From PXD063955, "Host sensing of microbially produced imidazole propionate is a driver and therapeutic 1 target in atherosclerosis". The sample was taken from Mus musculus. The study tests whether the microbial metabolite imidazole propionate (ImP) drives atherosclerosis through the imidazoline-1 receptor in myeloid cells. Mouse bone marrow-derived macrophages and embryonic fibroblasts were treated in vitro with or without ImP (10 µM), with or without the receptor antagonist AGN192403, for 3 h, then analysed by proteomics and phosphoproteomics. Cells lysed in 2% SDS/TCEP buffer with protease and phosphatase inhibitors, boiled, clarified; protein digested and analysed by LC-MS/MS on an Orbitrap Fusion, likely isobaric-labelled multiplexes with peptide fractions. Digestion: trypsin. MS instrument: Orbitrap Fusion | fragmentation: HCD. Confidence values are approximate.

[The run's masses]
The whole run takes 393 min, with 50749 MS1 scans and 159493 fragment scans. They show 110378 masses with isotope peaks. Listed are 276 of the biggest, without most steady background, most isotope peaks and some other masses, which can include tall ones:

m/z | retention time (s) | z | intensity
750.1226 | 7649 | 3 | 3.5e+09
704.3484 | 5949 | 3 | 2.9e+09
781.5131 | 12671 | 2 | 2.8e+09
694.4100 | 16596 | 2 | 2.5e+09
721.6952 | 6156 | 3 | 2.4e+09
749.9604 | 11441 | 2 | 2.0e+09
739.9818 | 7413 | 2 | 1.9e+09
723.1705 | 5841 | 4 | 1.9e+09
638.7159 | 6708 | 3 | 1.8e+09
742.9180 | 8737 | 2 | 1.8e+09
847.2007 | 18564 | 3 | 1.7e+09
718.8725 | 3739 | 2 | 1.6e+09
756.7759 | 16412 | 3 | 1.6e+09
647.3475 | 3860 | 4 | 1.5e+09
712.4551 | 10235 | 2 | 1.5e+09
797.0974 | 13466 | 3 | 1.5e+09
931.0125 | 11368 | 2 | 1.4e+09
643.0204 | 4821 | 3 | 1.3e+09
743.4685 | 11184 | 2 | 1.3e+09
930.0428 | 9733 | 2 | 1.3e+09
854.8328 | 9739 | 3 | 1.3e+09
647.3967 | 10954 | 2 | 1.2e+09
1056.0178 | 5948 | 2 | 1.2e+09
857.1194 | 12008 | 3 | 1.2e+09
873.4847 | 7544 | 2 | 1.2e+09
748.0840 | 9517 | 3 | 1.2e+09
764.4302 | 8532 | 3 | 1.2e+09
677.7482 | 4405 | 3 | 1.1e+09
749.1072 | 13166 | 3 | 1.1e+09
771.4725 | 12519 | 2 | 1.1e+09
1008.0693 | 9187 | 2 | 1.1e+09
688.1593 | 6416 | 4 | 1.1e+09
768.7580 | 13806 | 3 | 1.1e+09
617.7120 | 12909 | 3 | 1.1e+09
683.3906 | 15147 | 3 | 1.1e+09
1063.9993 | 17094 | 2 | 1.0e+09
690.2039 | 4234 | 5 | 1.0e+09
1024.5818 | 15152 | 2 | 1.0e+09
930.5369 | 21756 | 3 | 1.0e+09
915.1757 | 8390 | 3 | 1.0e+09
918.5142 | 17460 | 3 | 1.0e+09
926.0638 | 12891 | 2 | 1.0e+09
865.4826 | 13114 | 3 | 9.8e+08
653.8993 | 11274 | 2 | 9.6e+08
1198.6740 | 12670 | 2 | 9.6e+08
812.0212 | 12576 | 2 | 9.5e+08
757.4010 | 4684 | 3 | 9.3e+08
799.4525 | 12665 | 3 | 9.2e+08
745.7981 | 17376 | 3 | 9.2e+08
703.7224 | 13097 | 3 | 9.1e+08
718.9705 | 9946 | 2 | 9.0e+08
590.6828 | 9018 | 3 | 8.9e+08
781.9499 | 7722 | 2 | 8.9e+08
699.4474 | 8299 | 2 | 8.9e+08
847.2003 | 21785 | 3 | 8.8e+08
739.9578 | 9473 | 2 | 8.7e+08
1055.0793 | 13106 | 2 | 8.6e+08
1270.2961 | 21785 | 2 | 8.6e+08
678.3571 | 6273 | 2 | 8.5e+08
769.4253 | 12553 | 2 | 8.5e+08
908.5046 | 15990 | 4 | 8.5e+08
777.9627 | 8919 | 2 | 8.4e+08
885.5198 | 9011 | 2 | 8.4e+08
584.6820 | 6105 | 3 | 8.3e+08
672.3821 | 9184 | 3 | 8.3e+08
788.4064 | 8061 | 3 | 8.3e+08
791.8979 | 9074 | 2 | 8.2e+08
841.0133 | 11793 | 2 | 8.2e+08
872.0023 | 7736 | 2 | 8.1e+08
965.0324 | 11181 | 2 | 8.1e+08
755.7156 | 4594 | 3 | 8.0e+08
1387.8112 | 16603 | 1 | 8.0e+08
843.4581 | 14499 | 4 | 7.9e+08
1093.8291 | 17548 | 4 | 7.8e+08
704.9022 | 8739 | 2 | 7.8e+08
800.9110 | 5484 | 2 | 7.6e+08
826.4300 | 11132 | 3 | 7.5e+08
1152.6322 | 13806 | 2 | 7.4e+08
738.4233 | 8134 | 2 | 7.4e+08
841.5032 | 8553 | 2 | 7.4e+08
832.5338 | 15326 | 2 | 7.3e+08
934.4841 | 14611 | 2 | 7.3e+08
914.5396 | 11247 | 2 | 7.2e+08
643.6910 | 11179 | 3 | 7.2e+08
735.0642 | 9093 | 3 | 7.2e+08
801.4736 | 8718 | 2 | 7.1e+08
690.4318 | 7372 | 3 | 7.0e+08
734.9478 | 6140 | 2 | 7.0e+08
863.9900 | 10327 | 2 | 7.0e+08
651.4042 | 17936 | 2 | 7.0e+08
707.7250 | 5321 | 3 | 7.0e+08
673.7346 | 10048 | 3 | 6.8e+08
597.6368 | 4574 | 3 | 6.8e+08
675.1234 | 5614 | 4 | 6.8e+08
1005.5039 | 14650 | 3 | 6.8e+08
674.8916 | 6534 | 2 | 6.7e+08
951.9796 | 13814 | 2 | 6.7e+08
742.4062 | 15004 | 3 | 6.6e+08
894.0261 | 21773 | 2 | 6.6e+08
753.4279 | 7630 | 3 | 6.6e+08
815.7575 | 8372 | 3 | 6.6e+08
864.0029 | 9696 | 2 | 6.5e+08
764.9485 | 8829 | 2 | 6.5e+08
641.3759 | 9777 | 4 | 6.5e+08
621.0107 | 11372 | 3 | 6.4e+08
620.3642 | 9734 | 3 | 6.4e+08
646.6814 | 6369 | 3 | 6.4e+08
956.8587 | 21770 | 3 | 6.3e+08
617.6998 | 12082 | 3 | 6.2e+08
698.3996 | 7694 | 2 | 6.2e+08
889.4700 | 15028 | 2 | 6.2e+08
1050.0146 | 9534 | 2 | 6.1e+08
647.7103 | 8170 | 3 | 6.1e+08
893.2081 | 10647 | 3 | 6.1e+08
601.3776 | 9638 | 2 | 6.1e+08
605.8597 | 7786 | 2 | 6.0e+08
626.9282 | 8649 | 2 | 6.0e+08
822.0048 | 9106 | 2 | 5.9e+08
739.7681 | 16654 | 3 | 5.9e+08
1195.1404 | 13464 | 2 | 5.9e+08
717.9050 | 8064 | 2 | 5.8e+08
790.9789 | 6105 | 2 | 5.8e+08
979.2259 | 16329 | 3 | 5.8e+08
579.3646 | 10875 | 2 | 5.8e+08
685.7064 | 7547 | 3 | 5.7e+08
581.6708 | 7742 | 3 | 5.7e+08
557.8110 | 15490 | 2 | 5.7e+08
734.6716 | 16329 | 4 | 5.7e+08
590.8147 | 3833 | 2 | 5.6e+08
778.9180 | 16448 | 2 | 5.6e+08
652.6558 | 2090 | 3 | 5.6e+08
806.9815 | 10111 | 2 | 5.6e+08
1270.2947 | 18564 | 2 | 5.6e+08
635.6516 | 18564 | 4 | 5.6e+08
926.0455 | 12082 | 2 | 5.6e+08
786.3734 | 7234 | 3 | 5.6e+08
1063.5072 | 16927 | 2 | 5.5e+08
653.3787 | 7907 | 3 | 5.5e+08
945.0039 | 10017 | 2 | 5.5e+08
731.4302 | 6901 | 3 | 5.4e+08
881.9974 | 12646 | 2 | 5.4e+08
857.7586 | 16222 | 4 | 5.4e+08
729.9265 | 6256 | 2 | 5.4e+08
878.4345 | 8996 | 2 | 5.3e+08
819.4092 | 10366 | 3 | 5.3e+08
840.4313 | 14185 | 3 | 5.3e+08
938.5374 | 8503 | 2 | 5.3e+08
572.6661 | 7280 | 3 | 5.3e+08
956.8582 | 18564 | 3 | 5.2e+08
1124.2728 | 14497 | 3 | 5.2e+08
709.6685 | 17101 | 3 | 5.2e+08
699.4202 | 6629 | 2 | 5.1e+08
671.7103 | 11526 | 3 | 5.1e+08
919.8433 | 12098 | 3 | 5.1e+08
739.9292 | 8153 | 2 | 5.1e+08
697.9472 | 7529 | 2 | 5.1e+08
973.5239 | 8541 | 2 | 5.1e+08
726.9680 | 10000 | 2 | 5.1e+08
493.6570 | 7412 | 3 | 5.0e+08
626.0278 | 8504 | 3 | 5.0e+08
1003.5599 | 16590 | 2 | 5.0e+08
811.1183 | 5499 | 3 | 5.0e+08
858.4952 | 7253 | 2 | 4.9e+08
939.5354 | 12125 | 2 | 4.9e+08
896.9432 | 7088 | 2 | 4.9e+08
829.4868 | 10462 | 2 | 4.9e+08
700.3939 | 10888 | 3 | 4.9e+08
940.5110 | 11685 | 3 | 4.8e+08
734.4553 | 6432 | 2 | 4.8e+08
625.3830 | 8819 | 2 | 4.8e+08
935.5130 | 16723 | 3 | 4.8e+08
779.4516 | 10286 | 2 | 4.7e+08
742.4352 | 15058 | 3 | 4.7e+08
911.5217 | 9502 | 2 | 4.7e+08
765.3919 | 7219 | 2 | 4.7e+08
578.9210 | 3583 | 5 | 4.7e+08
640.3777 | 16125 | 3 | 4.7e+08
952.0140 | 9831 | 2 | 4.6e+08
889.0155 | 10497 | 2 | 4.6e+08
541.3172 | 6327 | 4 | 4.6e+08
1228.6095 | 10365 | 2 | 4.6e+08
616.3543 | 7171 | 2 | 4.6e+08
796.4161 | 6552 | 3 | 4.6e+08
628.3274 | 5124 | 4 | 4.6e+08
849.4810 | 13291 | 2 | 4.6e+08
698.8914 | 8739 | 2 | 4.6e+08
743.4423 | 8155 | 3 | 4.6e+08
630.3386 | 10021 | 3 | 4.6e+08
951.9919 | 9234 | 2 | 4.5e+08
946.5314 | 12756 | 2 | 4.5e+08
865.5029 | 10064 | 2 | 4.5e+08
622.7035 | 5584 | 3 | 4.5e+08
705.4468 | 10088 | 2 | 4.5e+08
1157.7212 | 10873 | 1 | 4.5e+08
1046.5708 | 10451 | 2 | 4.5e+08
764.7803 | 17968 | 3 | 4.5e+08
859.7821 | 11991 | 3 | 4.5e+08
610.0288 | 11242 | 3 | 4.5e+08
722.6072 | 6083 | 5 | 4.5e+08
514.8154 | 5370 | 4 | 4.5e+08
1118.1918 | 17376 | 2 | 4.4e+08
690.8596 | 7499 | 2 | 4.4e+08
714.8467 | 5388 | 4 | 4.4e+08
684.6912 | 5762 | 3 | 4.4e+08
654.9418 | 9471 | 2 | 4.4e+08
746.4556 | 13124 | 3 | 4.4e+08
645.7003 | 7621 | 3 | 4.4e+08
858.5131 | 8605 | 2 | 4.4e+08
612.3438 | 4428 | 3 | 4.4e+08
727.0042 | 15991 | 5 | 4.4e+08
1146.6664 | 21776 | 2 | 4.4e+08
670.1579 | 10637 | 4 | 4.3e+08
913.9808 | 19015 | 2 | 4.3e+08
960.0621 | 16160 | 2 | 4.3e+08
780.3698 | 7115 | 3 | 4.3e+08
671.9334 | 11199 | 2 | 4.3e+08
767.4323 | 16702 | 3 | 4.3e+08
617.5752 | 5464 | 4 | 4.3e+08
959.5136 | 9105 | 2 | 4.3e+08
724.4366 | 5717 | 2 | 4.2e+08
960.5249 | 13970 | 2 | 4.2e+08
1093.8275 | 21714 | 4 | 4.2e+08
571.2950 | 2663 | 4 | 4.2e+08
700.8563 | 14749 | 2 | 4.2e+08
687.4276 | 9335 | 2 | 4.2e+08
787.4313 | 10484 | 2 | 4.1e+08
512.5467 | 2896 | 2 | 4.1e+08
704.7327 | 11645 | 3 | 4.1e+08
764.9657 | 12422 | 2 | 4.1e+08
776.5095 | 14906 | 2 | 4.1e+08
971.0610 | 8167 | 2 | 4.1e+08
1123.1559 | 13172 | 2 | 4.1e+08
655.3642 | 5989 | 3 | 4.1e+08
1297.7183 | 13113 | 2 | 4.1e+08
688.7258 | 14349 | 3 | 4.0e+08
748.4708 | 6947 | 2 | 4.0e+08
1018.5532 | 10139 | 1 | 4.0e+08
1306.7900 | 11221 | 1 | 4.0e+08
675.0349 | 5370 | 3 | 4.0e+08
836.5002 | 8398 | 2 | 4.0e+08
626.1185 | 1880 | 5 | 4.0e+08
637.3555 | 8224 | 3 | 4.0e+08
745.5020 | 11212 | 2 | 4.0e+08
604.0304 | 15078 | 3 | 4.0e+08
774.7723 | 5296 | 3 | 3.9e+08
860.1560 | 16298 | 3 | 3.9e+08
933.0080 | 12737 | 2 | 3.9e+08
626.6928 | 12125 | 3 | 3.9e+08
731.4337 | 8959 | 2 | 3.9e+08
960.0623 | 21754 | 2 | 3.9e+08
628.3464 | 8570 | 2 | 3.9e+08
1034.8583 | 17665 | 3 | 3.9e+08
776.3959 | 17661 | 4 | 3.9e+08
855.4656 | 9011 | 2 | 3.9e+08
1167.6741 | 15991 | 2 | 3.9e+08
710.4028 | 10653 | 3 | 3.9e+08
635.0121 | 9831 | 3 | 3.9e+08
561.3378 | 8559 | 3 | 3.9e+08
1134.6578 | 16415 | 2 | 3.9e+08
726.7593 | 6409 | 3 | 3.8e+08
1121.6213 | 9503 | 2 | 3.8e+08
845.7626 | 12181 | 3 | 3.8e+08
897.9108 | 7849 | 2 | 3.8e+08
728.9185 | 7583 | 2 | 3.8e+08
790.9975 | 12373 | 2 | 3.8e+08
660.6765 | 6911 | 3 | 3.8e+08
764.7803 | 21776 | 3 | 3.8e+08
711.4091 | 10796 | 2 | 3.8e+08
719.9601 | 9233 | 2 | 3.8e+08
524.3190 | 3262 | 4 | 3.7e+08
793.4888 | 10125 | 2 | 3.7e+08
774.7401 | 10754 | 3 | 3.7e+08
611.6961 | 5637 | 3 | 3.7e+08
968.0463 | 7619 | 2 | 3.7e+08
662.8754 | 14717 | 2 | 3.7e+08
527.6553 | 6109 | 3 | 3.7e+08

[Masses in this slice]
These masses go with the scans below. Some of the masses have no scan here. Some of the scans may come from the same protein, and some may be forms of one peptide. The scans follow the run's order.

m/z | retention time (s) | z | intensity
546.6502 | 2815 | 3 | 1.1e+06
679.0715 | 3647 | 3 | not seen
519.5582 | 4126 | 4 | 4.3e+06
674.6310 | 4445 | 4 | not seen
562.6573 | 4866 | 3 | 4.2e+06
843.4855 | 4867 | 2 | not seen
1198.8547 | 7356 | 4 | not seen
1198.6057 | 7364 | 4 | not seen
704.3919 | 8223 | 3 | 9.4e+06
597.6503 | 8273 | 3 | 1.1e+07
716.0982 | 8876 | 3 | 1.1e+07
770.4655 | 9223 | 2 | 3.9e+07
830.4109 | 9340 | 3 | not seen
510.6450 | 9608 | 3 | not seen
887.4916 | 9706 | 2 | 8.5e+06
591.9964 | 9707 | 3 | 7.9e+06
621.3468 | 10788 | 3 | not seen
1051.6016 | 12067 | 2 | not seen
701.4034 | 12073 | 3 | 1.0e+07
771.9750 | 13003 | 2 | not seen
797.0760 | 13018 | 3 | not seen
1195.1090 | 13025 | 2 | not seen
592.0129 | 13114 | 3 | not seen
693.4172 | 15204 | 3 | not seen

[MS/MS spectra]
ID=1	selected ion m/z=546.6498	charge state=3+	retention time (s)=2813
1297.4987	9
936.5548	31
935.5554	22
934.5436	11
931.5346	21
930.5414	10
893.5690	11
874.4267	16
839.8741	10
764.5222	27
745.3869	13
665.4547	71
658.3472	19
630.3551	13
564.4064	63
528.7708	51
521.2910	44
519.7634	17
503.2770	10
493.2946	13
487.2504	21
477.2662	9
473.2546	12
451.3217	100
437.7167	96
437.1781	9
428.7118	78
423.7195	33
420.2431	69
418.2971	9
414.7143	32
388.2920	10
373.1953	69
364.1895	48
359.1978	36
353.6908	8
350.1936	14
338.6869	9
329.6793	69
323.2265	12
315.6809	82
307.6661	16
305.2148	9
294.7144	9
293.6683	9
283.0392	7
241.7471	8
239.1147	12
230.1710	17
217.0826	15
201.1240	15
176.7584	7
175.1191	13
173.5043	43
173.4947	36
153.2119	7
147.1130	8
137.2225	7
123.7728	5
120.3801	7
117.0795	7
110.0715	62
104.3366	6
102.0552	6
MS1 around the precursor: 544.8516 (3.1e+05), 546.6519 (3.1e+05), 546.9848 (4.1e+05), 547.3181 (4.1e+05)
Suggested sequence: [+304.2071]-DTHSEVTLK[+304.2071], probability 99%
Peak labels:
451.3217: y1
564.4064: y2
665.4547: y3
764.5222: y4
893.5690: y5
420.2431: b1
521.2910: b2
658.3472: b3
329.6793: b3++
745.3869: b4
373.1953: b4++
874.4267: b5
437.7167: b5++
487.2504: b6++
503.2770: b2-H2O
364.1895: b4-H2O++
428.7118: b5-H2O++
528.7708: b7-H2O++
493.2946: a2
630.3551: a3
201.1240: int. VT
217.0826: int. SE
239.1147: int. TH
102.0552: imm. E
110.0715: imm. H
305.2148: whole tag

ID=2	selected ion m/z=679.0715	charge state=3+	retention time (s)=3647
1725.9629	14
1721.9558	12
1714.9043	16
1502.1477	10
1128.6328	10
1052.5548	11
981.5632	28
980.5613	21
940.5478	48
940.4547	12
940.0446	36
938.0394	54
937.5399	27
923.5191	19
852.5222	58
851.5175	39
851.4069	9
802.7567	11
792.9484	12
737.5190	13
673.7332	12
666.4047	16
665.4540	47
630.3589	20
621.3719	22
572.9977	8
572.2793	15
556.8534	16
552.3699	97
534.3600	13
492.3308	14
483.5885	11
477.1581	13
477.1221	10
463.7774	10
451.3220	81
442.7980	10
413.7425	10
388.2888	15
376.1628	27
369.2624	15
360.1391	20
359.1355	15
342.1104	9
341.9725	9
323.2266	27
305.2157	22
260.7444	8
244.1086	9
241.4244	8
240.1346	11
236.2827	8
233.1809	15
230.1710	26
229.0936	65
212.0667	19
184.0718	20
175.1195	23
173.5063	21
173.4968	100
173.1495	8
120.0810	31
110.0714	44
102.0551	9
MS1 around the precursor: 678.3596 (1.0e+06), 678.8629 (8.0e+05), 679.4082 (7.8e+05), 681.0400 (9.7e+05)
Suggested sequence: [+304.2071]-K[+304.2071]FVEEQNTK[+304.2071], probability 99%
Peak labels:
451.3220: y1
552.3699: y2
666.4047: y3
923.5191: y5
1052.5548: y6
737.5190: b1
369.2624: b1++
442.7980: b2++
492.3308: b3++
556.8534: b4++
621.3719: b5++
792.9484: b8++
534.3600: y2-H2O
102.0551: imm. E
120.0810: imm. F
305.2157: whole tag

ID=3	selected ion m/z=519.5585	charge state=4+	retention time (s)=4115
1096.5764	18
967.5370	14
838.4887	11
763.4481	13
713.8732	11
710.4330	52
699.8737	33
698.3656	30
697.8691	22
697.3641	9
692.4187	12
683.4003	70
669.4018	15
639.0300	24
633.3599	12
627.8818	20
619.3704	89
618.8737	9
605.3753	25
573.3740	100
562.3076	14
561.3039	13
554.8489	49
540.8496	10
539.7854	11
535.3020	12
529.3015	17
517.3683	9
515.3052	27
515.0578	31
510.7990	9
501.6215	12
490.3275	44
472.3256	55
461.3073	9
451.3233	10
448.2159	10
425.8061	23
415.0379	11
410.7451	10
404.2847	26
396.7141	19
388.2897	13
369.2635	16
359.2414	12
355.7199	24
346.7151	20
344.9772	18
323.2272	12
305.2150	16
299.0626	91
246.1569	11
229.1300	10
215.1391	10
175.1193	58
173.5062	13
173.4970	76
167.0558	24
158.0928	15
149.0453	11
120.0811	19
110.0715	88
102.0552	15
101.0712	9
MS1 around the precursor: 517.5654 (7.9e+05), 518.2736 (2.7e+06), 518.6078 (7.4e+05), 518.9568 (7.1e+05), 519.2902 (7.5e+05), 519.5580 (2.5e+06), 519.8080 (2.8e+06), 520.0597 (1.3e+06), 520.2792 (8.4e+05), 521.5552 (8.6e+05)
Suggested sequence: [+304.2071]-K[+304.2071]LEEEQHTLLAR, probability 99%
Peak labels:
175.1193: y1
246.1569: y2
359.2414: y3
472.3256: y4
573.3740: y5
710.4330: y6
355.7199: y6++
838.4887: y7
967.5370: y8
1096.5764: y9
369.2635: b1++
425.8061: b2++
490.3275: b3++
554.8489: b4++
619.3704: b5++
683.4003: b6++
501.6215: b7+++
535.3020: b8+++
158.0928: y1-NH3
229.1300: y2-NH3
692.4187: y6-H2O
346.7151: y6-H2O++
410.7451: y7-H2O++
539.7854: y9-H2O++
515.0578: p-H2O++++
515.3052: p-NH3++++
215.1391: int. TL
101.0712: imm. Q
102.0552: imm. E
110.0715: imm. H
305.2150: whole tag

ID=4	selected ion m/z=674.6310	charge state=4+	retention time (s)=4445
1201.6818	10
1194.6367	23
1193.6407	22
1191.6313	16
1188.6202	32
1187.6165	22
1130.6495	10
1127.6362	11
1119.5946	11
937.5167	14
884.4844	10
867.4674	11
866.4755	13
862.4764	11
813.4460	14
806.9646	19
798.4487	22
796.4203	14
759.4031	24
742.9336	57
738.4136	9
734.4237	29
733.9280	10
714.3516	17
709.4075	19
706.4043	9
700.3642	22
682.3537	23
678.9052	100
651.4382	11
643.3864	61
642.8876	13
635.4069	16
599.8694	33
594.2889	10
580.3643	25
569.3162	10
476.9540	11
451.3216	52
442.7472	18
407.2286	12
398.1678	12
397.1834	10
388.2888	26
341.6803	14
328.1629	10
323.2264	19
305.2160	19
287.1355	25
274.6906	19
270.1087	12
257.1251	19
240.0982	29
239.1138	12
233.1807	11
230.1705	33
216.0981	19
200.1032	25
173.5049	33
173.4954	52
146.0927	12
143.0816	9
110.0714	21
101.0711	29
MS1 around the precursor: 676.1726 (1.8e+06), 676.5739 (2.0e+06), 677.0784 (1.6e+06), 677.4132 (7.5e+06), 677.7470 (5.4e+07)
Suggested sequence: QSAQLTALAAQQQASGK[+304.2071]EEK[+304.2071], probability 99%
Peak labels:
451.3216: y1
580.3643: y2
709.4075: y3
599.8694: y5++
643.3864: y6++
678.9052: y7++
742.9336: y8++
806.9646: y9++
216.0981: b2
287.1355: b3
700.3642: b7
813.4460: b8
884.4844: b9
733.9280: y8-H2O++
734.4237: y8-NH3++
798.4487: y9-NH3++
862.4764: y10-NH3++
270.1087: b3-NH3
397.1834: b4-H2O
398.1678: b4-NH3
682.3537: b7-H2O
796.4203: b8-NH3
866.4755: b9-H2O
867.4674: b9-NH3
937.5167: b10-H2O
1193.6407: b12-H2O
101.0711: a1
143.0816: int. AA
200.1032: int. AQ
257.1251: int. QQ
328.1629: int. AQQ
706.4043: int. SGK[+304.2071]E
305.2160: whole tag
1194.6367: b12-H2O 13C

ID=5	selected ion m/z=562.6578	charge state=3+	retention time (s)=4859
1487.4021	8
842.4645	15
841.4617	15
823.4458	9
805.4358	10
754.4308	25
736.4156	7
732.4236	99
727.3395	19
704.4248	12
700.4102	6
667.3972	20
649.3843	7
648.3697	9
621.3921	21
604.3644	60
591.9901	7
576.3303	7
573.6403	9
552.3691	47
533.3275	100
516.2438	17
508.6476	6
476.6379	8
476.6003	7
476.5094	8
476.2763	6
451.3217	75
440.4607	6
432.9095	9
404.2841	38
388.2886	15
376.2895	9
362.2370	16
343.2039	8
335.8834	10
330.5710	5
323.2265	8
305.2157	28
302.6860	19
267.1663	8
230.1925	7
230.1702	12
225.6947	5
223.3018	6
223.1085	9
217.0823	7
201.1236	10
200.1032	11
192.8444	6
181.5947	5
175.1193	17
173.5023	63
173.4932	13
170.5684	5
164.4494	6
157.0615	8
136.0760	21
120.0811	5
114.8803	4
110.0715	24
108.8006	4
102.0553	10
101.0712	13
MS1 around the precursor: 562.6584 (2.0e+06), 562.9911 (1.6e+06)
Suggested sequence: [+304.2071]-VEAQLSSDTK[+304.2071], probability 99%
Peak labels:
451.3217: y1
552.3691: y2
667.3972: y3
754.4308: y4
841.4617: y5
404.2841: b1
533.3275: b2
604.3644: b3
732.4236: b4
649.3843: y3-H2O
736.4156: y4-H2O
823.4458: y5-H2O
376.2895: a1
704.4248: a4
200.1032: int. AQ
201.1236: int. LS
217.0823: int. DT
101.0712: imm. Q
102.0553: imm. E
305.2157: whole tag
842.4645: y5 13C

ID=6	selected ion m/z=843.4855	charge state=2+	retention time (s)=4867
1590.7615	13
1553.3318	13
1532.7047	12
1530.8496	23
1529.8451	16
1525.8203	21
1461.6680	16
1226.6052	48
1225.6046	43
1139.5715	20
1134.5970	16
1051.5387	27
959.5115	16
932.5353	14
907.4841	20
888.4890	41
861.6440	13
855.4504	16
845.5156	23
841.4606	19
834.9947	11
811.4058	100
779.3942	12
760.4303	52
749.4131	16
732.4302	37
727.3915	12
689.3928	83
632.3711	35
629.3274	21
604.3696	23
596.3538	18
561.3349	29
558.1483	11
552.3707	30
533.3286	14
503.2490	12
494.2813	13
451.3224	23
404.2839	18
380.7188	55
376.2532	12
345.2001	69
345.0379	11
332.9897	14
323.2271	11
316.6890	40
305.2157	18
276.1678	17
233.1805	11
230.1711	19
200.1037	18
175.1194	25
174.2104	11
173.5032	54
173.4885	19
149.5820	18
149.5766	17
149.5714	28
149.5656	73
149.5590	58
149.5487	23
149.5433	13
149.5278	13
The same neutral mass as scan 5, in a different charge state and at about the same time. Shared peaks include scan 5's b1, b2, b3, b4, y1, y2 and y5.
Suggested sequence: [+304.2071]-VEAQLSSDTK[+304.2071], probability 90%
Peak labels:
451.3224: y1
552.3707: y2
841.4606: y5
404.2839: b1
533.3286: b2
604.3696: b3
732.4302: b4
845.5156: b5
932.5353: b6
1134.5970: b8
305.2157: whole tag
Likely interfering peptide: [+304.2071]-AAGGAGAQVGGSISSGSSASSVTVTR, charge 3, m/z 842.77; its peaks: y1 175.1194, y2 276.1678, b4 561.3349, b5 632.3711, b6 689.3928, b7 760.4303, b8 888.4890, y9 907.4841, y11 1051.5387, y13 1225.6046

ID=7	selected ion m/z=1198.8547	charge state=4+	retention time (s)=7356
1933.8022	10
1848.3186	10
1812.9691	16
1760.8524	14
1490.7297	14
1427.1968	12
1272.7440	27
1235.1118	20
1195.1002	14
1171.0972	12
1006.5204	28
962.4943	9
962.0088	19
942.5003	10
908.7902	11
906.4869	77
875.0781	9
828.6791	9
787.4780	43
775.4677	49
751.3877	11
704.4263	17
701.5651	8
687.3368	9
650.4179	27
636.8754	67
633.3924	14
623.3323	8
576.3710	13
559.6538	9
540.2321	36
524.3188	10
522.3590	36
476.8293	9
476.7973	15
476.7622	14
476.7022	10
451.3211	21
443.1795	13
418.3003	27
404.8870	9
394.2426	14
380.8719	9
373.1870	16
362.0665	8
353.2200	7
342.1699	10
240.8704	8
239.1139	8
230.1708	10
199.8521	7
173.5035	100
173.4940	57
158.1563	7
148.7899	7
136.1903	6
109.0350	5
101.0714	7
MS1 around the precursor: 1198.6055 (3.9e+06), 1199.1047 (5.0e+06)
Suggested sequence: [+304.2071]-LSAGAAPSEESPERPVEPTEEQQQ[+0.9840]QPPTEDPQFLHQAK[+304.2071], probability 10%; [+304.2071]-LSAGAAPSEESPERPVEPTEEQ[+0.9840]QQQPPTEDPQFLHQAK[+304.2071], probability 10%; [+304.2071]-LSAGAAPSEESPERPVEPTEEQQ[+0.9840]QQPPTEDPQFLHQAK[+304.2071], probability 10%; [+304.2071]-LSAGAAPSEESPERPVEPTEEQQQQPPTEDPQFLHQAK[+304.2071] at M+1, probability 5%
Peak labels (best match):
451.3211: y1
522.3590: y2
650.4179: y3
787.4780: y4
394.2426: y4++
524.3188: y6++
1272.7440: y8
636.8754: y8++
906.4869: y13++
418.3003: b1
576.3710: b3
633.3924: b4
704.4263: b5
775.4677: b6
1006.5204: b17++
1427.1968: b24++
1760.8524: b30++
962.0088: y14-NH3++
373.1870: int. PQF
443.1795: int. PSEE
540.2321: int. PPTED
623.3323: int. PQFLH
751.3877: int. PQFLHQ
101.0714: imm. Q

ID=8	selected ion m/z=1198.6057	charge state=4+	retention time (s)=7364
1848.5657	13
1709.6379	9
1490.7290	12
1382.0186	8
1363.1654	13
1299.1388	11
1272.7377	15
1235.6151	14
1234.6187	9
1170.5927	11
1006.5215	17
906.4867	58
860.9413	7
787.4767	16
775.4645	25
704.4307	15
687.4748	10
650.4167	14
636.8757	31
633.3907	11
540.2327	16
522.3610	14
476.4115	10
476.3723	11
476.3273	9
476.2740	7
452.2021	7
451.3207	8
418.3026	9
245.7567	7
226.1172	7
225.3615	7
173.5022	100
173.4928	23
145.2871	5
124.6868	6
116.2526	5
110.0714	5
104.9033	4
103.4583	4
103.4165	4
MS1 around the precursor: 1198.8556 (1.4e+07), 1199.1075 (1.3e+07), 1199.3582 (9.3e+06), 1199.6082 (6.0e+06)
Suggested sequence: [+304.2071]-LSAGAAPSEESPERPVEPTEEQQQQPPTEDPQFLHQAK[+304.2071], probability 90%
Peak labels:
451.3207: y1
522.3610: y2
650.4167: y3
787.4767: y4
1272.7377: y8
636.8757: y8++
906.4867: y13++
418.3026: b1
633.3907: b4
704.4307: b5
775.4645: b6
1006.5215: b17++
1234.6187: b21++
1490.7290: b25++
226.1172: int. QP
540.2327: int. PPTED
110.0714: imm. H

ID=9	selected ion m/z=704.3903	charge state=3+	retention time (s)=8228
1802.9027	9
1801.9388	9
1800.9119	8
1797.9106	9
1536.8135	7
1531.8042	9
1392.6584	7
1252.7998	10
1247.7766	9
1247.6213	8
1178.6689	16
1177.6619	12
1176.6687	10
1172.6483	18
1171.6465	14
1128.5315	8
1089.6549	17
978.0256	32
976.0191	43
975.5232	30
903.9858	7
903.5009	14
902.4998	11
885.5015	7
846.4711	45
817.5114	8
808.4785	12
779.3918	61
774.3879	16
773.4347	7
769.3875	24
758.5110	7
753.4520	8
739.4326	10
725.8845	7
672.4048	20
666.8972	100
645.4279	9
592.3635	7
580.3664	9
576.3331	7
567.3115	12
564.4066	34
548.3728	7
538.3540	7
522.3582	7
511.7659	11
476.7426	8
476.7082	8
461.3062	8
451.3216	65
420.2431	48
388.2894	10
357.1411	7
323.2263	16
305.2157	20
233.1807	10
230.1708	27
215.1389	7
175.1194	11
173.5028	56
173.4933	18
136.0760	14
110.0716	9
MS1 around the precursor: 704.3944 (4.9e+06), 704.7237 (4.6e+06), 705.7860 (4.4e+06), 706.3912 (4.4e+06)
Suggested sequence: [+304.2071]-DFPDSRPAIEDLK[+304.2071], probability 99%
Peak labels:
451.3216: y1
564.4066: y2
808.4785: y4
1089.6549: y7
666.8972: y9++
846.4711: y12++
420.2431: b1
567.3115: b2
779.3918: b4
511.7659: b6++
774.3879: b11++
305.2157: whole tag

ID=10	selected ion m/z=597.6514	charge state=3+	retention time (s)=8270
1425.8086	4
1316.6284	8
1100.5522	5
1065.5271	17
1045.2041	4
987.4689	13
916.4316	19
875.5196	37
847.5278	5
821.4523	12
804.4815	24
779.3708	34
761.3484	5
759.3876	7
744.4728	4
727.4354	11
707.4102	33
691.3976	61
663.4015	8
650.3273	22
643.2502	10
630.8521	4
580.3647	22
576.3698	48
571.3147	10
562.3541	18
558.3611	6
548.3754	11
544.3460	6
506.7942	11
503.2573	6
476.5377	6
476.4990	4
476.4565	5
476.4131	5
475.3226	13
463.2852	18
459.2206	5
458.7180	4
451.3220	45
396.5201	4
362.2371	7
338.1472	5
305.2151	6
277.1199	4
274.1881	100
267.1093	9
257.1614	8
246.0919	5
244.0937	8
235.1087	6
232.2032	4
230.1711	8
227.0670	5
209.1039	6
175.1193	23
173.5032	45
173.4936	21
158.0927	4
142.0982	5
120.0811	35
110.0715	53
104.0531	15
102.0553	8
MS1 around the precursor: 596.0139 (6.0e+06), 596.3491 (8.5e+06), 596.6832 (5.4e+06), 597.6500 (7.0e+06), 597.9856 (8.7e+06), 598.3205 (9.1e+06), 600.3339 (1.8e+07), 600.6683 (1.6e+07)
Suggested sequence: [+304.2071]-AVSEIMEM[+15.9949]Q[+0.9840]K[+304.2071], probability 60%; [+304.2071]-AVSEIM[+15.9949]EMQ[+0.9840]K[+304.2071], probability 25%
Peak labels (best match):
451.3220: y1
580.3647: y2
475.3226: b2
562.3541: b3
691.3976: b4
804.4815: b5
544.3460: b3-H2O
663.4015: a4
102.0553: imm. E
104.0531: imm. M
305.2151: whole tag

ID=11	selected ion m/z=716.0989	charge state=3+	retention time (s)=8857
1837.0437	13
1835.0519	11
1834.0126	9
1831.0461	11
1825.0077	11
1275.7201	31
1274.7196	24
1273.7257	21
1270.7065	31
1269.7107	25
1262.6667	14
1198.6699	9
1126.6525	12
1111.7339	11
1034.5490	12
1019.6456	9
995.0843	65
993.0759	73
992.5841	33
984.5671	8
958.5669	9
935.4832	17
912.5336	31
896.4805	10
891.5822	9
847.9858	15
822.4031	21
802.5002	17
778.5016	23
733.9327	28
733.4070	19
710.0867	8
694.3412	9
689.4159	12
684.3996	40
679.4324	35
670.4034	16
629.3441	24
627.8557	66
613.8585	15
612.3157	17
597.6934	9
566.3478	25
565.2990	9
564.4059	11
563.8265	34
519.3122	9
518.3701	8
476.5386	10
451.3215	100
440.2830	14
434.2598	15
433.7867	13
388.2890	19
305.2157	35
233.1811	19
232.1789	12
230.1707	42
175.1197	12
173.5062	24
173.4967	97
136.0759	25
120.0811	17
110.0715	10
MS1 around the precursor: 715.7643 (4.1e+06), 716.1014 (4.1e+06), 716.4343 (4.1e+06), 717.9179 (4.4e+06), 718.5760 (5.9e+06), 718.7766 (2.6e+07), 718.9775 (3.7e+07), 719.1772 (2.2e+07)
Suggested sequence: [+304.2071]-K[+304.2071]EMEQLVLDK[+304.2071] at M+1, probability 99%
Peak labels:
451.3215: y1
566.3478: y2
679.4324: y3
778.5016: y4
891.5822: y5
1019.6456: y6
433.7867: b2++
1126.6525: b4
563.8265: b4++
627.8557: b5++
684.3996: b6++
733.9327: b7++
847.9858: b9++
710.0867: p-NH3+++
305.2157: whole tag

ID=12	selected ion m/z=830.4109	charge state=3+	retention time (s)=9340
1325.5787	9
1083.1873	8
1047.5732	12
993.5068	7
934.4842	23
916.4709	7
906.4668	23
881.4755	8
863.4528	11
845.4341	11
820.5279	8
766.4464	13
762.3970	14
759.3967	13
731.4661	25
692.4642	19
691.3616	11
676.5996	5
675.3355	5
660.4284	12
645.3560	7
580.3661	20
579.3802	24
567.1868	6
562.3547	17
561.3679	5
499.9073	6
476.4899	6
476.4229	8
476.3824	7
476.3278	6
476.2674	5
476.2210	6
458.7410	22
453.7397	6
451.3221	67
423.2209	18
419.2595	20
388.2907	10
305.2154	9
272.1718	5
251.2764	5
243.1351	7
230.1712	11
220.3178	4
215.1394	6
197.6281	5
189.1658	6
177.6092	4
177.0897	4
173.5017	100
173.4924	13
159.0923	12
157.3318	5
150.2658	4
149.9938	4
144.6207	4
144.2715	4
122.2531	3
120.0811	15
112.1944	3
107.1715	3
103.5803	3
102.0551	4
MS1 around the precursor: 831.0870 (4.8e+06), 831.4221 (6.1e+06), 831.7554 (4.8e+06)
Suggested sequence: [+304.2071]-QEEATALEEDSTDWEK[+304.2071], probability 99%
Peak labels:
451.3221: y1
580.3661: y2
766.4464: y3
881.4755: y4
691.3616: b3
762.3970: b4
863.4528: b5
934.4842: b6
1047.5732: b7
562.3547: y2-H2O
845.4341: b5-H2O
916.4709: b6-H2O
102.0551: imm. E
159.0923: imm. W
305.2154: whole tag
Likely interfering peptide: [+304.2071]-NPENFSGC[+57.0215]DFAQQIQK[+304.2071], charge 3, m/z 831.09; its peaks: y2 579.3802, b3 645.3560, y3 692.4642, b4 759.3967, y4 820.5279, b5 906.4668, b6 993.5068, b9 1325.5787

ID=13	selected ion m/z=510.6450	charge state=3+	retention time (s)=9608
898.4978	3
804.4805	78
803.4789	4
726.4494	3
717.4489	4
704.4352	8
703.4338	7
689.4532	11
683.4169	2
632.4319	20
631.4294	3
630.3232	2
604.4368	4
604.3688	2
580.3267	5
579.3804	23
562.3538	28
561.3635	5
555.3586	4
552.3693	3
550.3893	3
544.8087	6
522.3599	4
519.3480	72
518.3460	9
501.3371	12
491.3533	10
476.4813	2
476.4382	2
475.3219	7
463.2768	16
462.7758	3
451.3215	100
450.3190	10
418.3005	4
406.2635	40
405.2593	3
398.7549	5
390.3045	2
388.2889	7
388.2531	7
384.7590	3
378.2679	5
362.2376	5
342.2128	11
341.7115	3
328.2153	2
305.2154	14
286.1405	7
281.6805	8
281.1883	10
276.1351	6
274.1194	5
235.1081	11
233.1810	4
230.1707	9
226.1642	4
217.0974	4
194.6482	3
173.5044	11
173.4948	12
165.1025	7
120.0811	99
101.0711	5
Suggested sequence: [+304.2071]-TILGDFQK[+304.2071], probability 99%
Peak labels:
451.3215: y1
226.1642: y1++
579.3804: y2
726.4494: y3
898.4978: y5
406.2635: b1
519.3480: b2
632.4319: b3
689.4532: b4
804.4805: b5
562.3538: y2-NH3
281.6805: y2-NH3++
501.3371: b2-H2O
378.2679: a1
491.3533: a2
604.4368: a3
276.1351: int. FQ
286.1405: int. LGD
101.0711: imm. Q
120.0811: imm. F
305.2154: whole tag

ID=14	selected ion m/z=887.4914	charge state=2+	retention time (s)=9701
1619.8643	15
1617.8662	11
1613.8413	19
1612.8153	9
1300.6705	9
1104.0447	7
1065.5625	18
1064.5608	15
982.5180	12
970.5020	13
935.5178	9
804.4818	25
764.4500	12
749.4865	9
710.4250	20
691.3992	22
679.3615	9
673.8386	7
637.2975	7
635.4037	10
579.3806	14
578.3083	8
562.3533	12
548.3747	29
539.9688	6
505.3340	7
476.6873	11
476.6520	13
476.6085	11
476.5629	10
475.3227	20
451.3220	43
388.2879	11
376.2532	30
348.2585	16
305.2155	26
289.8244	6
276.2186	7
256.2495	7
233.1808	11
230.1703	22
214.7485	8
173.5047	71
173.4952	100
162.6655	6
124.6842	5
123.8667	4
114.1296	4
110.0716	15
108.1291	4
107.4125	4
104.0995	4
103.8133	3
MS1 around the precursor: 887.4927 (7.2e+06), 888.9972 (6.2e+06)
Suggested sequence: [+304.2071]-AVSEIMEMQK[+304.2071], probability 99%
Peak labels:
451.3220: y1
579.3806: y2
710.4250: y3
970.5020: y5
376.2532: b1
475.3227: b2
562.3533: b3
691.3992: b4
804.4818: b5
935.5178: b6
1064.5608: b7
348.2585: a1
305.2155: whole tag
1065.5625: b7 13C

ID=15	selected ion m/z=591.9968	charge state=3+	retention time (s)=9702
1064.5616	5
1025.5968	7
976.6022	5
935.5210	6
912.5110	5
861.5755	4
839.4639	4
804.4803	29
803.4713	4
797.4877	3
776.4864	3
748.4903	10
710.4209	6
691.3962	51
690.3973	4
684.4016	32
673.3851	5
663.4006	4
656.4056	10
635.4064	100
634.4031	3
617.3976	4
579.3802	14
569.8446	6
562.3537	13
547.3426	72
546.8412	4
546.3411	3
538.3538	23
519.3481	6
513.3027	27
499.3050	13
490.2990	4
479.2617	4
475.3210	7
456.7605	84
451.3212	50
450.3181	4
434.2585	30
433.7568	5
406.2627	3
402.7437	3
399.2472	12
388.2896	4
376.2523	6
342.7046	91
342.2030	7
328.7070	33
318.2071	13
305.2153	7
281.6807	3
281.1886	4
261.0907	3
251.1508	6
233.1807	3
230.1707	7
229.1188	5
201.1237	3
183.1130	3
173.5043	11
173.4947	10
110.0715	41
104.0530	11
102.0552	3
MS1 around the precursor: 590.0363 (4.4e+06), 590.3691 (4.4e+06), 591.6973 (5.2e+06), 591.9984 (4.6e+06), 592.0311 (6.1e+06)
The same neutral mass as scan 14, in a different charge state and at about the same time. Recurring here: scan 14's b3, b4, b5, b6, b7, y1, y2 and y3.
Suggested sequence: [+304.2071]-AVSEIMEMQK[+304.2071], probability 99%
Peak labels:
451.3212: y1
579.3802: y2
710.4209: y3
839.4639: y4
376.2523: b1
475.3210: b2
562.3537: b3
691.3962: b4
804.4803: b5
935.5210: b6
1064.5616: b7
281.6807: y2-NH3++
673.3851: b4-H2O
663.4006: a4
776.4864: a5
102.0552: imm. E
104.0530: imm. M
305.2153: whole tag

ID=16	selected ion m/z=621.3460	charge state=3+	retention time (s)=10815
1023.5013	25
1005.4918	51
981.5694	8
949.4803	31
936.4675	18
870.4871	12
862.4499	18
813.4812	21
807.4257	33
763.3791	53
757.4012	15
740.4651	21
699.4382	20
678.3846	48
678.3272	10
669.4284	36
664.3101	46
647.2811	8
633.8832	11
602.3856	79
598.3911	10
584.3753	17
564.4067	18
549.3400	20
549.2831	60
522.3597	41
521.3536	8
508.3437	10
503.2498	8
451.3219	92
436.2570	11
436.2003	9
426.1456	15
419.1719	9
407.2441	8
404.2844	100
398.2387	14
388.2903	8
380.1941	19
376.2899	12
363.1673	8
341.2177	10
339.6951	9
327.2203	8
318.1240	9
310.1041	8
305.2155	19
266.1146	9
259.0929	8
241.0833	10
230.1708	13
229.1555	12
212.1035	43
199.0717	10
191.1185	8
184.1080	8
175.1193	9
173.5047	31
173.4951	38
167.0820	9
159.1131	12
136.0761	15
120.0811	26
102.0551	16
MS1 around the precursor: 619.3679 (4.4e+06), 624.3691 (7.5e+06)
Suggested sequence: [+304.2071]-MLEEESVAFAK[+304.2071], probability 99%
Peak labels:
451.3219: y1
522.3597: y2
669.4284: y3
740.4651: y4
436.2570: b1
549.3400: b2
678.3846: b3
807.4257: b4
936.4675: b5
1023.5013: b6
1005.4918: b6-H2O
102.0551: imm. E
120.0811: imm. F
305.2155: whole tag
Likely interfering peptide: [+304.2071]-VPTPNVSVVDLTC[+57.0215]R, charge 3, m/z 621.01; its peaks: y1 175.1193, y3 436.2003, y4 549.2831, b3 602.3856, y5 664.3101, b4 699.4382, y6 763.3791, b5 813.4812, y7 862.4499, y8 949.4803

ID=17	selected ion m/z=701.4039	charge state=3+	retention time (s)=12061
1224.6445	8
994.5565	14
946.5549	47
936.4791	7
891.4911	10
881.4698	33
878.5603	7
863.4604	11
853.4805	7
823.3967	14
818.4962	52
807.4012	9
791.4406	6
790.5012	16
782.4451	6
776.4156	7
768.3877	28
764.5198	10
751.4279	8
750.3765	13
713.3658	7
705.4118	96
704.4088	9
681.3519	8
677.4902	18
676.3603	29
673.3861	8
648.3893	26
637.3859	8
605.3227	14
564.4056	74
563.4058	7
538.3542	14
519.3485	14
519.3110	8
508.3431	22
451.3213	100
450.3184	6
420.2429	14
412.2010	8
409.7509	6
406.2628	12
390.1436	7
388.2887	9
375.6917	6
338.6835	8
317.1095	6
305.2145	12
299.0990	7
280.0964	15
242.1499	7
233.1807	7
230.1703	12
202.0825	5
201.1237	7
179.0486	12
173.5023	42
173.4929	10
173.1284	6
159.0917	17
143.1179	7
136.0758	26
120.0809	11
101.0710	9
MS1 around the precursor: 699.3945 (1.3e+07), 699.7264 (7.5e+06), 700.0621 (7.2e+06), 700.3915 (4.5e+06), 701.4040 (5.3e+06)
Suggested sequence: [+304.2071]-TLEGIQYDNSLLK[+304.2071], probability 99%
Peak labels:
451.3213: y1
564.4056: y2
677.4902: y3
764.5198: y4
878.5603: y5
406.2628: b1
519.3485: b2
648.3893: b3
705.4118: b4
818.4962: b5
946.5549: b6
1224.6445: b8
790.5012: a5
173.1284: int. SL-CO
201.1237: int. SL
202.0825: int. NS
242.1499: int. IQ
299.0990: int. DNS-H2O
317.1095: int. DNS
101.0710: imm. Q
136.0758: imm. Y
305.2145: whole tag

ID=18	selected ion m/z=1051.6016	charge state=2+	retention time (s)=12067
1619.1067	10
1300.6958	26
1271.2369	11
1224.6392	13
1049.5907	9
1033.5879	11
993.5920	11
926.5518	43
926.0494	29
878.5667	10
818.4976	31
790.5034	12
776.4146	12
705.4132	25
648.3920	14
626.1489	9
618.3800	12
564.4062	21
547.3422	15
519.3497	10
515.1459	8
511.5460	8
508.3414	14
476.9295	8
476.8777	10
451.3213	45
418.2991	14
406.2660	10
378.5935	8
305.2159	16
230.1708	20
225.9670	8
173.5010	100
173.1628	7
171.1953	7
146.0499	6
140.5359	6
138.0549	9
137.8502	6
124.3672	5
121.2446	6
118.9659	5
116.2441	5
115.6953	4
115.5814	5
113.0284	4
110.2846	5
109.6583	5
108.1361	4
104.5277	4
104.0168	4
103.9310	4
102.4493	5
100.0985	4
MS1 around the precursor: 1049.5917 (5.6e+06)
Same neutral mass as scan 17, at another charge and at about the same time. The peaks in common include that scan's b2, b3, b4, b5, b8, y1, y2 and y5.
Suggested sequence: [+304.2071]-TLEGIQYDNSLLK[+304.2071], probability 99%
Peak labels:
451.3213: y1
564.4062: y2
878.5667: y5
993.5920: y6
406.2660: b1
519.3497: b2
648.3920: b3
705.4132: b4
818.4976: b5
1224.6392: b8
790.5034: a5
305.2159: whole tag

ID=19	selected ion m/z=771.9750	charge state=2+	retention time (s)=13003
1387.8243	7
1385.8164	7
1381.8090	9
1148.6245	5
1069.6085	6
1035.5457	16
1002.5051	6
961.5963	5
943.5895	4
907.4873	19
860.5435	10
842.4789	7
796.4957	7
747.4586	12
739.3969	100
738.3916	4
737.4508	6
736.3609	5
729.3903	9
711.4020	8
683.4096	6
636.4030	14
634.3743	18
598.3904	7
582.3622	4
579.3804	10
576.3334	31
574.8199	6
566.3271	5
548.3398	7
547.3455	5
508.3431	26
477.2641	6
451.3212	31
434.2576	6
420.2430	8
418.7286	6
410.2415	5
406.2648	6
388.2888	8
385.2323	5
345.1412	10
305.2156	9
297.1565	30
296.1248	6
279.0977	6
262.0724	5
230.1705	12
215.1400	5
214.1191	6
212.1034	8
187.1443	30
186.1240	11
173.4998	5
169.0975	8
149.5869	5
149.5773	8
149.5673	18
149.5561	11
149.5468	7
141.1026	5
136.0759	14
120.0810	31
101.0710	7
Suggested sequence: [+304.2071]-TLDLLTMK[+304.2071], probability 90%
Peak labels:
451.3212: y1
582.3622: y2
683.4096: y3
796.4957: y4
406.2648: b1
634.3743: b3
747.4586: b4
860.5435: b5
961.5963: b6
943.5895: b6-H2O
305.2156: whole tag

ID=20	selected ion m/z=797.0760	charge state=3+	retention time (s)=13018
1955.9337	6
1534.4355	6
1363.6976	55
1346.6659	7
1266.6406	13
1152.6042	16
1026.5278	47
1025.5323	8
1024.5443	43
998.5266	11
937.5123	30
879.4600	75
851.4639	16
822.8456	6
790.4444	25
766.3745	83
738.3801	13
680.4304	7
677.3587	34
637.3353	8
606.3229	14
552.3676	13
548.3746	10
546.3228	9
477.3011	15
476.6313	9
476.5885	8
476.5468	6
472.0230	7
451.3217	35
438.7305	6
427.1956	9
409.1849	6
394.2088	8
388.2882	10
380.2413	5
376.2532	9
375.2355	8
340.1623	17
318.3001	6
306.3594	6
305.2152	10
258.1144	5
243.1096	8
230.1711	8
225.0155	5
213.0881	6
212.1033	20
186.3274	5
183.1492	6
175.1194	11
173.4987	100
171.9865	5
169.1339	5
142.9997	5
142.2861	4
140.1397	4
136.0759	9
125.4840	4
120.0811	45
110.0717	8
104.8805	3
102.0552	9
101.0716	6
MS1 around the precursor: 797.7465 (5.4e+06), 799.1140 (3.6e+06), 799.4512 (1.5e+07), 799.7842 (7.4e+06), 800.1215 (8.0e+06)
Suggested sequence: [+304.2071]-ATC[+57.0215]ELFPNQSFLASGSSIR, probability 99%
Peak labels:
175.1194: y1
375.2355: y3
606.3229: y6
677.3587: y7
790.4444: y8
937.5123: y9
1024.5443: y10
1152.6042: y11
1266.6406: y12
1363.6976: y13
376.2532: b1
477.3011: b2
637.3353: b3
766.3745: b4
879.4600: b5
1026.5278: b6
1346.6659: y13-NH3
738.3801: a4
851.4639: a5
998.5266: a6
212.1033: int. PN
243.1096: int. NQ
340.1623: int. PNQ
427.1956: int. PNQS
101.0716: imm. Q
102.0552: imm. E
120.0811: imm. F
305.2152: whole tag

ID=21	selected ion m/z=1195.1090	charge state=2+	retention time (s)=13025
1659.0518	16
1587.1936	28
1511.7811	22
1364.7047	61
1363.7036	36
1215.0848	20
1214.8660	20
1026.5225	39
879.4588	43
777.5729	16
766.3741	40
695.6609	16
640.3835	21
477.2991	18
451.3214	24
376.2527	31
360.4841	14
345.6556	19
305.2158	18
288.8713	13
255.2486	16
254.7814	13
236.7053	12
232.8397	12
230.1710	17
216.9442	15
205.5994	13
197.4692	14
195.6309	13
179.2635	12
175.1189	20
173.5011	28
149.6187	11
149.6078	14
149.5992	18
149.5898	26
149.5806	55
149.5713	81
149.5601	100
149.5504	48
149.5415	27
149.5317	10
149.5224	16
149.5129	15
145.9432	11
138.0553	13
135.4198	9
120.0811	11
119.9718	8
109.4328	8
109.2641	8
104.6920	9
The same neutral mass as scan 20, in a different charge state and at about the same time. The peaks in common include scan 20's b1, b2, b4, b5, b6, y1 and y13.
Suggested sequence: [+304.2071]-ATC[+57.0215]ELFPNQSFLASGSSIR, probability 90%
Peak labels:
175.1189: y1
1363.7036: y13
376.2527: b1
477.2991: b2
766.3741: b4
879.4588: b5
1026.5225: b6
120.0811: imm. F
305.2158: whole tag

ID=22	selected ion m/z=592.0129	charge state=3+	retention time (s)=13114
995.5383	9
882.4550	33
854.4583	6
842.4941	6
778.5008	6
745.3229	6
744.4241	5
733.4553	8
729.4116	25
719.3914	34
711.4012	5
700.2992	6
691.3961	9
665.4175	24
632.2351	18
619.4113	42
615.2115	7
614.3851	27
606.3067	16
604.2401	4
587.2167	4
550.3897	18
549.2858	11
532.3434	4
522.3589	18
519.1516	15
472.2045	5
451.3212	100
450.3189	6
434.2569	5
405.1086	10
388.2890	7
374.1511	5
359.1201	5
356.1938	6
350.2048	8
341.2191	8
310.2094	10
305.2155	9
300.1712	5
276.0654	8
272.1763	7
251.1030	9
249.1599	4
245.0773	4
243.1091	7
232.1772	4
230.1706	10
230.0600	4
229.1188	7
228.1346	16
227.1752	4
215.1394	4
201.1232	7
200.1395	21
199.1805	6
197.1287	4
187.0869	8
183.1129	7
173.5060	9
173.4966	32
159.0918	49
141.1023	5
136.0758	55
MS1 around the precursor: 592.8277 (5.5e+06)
Suggested sequence: NLINQMLTINPAK[+304.2071], probability 99%
Peak labels:
451.3212: y1
522.3589: y2
619.4113: y3
310.2094: y3++
733.4553: y4
228.1346: b2
341.2191: b3
200.1395: a2
356.1938: int. INQ
374.1511: int. NQM
305.2155: whole tag

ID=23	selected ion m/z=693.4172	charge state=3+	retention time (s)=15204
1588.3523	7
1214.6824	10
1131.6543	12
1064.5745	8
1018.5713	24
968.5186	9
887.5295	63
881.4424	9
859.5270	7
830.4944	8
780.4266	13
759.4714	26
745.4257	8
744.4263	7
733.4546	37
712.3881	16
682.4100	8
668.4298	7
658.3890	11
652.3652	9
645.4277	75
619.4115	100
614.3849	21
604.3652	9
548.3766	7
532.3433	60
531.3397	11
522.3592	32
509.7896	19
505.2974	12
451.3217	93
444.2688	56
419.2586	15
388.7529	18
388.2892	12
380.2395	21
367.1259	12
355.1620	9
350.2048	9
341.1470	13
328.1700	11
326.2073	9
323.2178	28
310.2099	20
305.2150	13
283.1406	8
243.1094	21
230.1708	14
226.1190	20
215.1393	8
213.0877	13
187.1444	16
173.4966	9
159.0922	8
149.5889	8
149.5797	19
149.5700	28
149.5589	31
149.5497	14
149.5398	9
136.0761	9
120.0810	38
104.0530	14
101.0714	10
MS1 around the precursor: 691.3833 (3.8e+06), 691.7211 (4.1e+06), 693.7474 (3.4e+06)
Compared with scan 22, this peptide measures about 304.21 Da heavier. The peaks in common include that scan's y1, y2, y3, y3++ and y4. Moved by the same mass: scan 22's b2 to 532.3433, b3 to 645.4277.
Suggested sequence: [+304.2071]-NLINQMLTINPAK[+304.2071], probability 99%
Peak labels:
451.3217: y1
522.3592: y2
619.4115: y3
310.2099: y3++
733.4546: y4
830.4944: y12++
419.2586: b1
532.3433: b2
645.4277: b3
759.4714: b4
887.5295: b5
1018.5713: b6
1131.6543: b7
1214.6824: b8-H2O
187.1444: int. LT-CO
215.1393: int. LT
243.1094: int. NQ
283.1406: int. NPA
101.0714: imm. Q
104.0530: imm. M
305.2150: whole tag

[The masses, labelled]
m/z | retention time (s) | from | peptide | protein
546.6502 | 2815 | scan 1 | [+304.2071]-DTHSEVTLK[+304.2071] | Ikbip
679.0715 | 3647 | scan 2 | [+304.2071]-K[+304.2071]FVEEQNTK[+304.2071] | Syap1
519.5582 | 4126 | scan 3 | [+304.2071]-K[+304.2071]LEEEQHTLLAR | Ikbip
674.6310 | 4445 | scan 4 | QSAQLTALAAQQQASGK[+304.2071]EEK[+304.2071] | Syap1
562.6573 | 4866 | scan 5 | [+304.2071]-VEAQLSSDTK[+304.2071] | Ikbip
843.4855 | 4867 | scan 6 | [+304.2071]-VEAQLSSDTK[+304.2071] | Ikbip
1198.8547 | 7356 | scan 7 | [+304.2071]-LSAGAAPSEESPERPVEPTEEQQQ[+0.9840]QPPTEDPQFLHQAK[+304.2071] (only a guess) | Syap1, if the peptide is right
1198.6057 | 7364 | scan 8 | [+304.2071]-LSAGAAPSEESPERPVEPTEEQQQQPPTEDPQFLHQAK[+304.2071] | Syap1
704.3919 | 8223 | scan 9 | [+304.2071]-DFPDSRPAIEDLK[+304.2071] | Anapc2
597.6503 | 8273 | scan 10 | [+304.2071]-AVSEIMEM[+15.9949]Q[+0.9840]K[+304.2071] (site uncertain) | Ikbip
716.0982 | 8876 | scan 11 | [+304.2071]-K[+304.2071]EMEQLVLDK[+304.2071] at M+1 | Syap1
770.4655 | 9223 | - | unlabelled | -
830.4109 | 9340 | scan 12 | [+304.2071]-QEEATALEEDSTDWEK[+304.2071] | Syap1
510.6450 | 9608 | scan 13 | [+304.2071]-TILGDFQK[+304.2071] | Syap1
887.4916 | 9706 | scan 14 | [+304.2071]-AVSEIMEMQK[+304.2071] | Ikbip
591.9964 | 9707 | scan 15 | [+304.2071]-AVSEIMEMQK[+304.2071] | Ikbip
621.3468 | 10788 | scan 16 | [+304.2071]-MLEEESVAFAK[+304.2071] | Septin10
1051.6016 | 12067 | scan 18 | [+304.2071]-TLEGIQYDNSLLK[+304.2071] | Ikbip
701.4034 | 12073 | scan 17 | [+304.2071]-TLEGIQYDNSLLK[+304.2071] | Ikbip
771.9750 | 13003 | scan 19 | [+304.2071]-TLDLLTMK[+304.2071] | Septin10
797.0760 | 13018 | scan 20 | [+304.2071]-ATC[+57.0215]ELFPNQSFLASGSSIR | Septin10
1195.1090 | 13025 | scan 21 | [+304.2071]-ATC[+57.0215]ELFPNQSFLASGSSIR | Septin10
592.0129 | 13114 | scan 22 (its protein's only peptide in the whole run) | NLINQMLTINPAK[+304.2071] | Camk2b (or a close relative) (rests on one peptide)
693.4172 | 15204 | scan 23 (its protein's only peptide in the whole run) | [+304.2071]-NLINQMLTINPAK[+304.2071] | Camk2b (or a close relative) (rests on one peptide)

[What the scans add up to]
- Scans 1, 3, 5, 6, 10, 14, 15, 17 and 18: 5 peptides of Inhibitor of nuclear factor kappa-B kinase-interacting protein (Ikbip, Q9DBZ1). These scans cover residues 176-184, 224-233, 237-248 and 311-333 of its 373 residues.
- Scans 2, 4, 8, 11, 12 and 13: 6 peptides of Synapse-associated protein 1 (Syap1, Q9D5V6). These scans cover residues 32-69, 113-120, 124-132, 225-244, 306-315 and 317-332 of its 365 residues. Scan 7 may belong here too.
- Scans 16, 19, 20 and 21: 3 peptides of Septin-10 (Septin10, Q8C650). These scans cover residues 161-168, 385-395 and 398-416 of its 452 residues.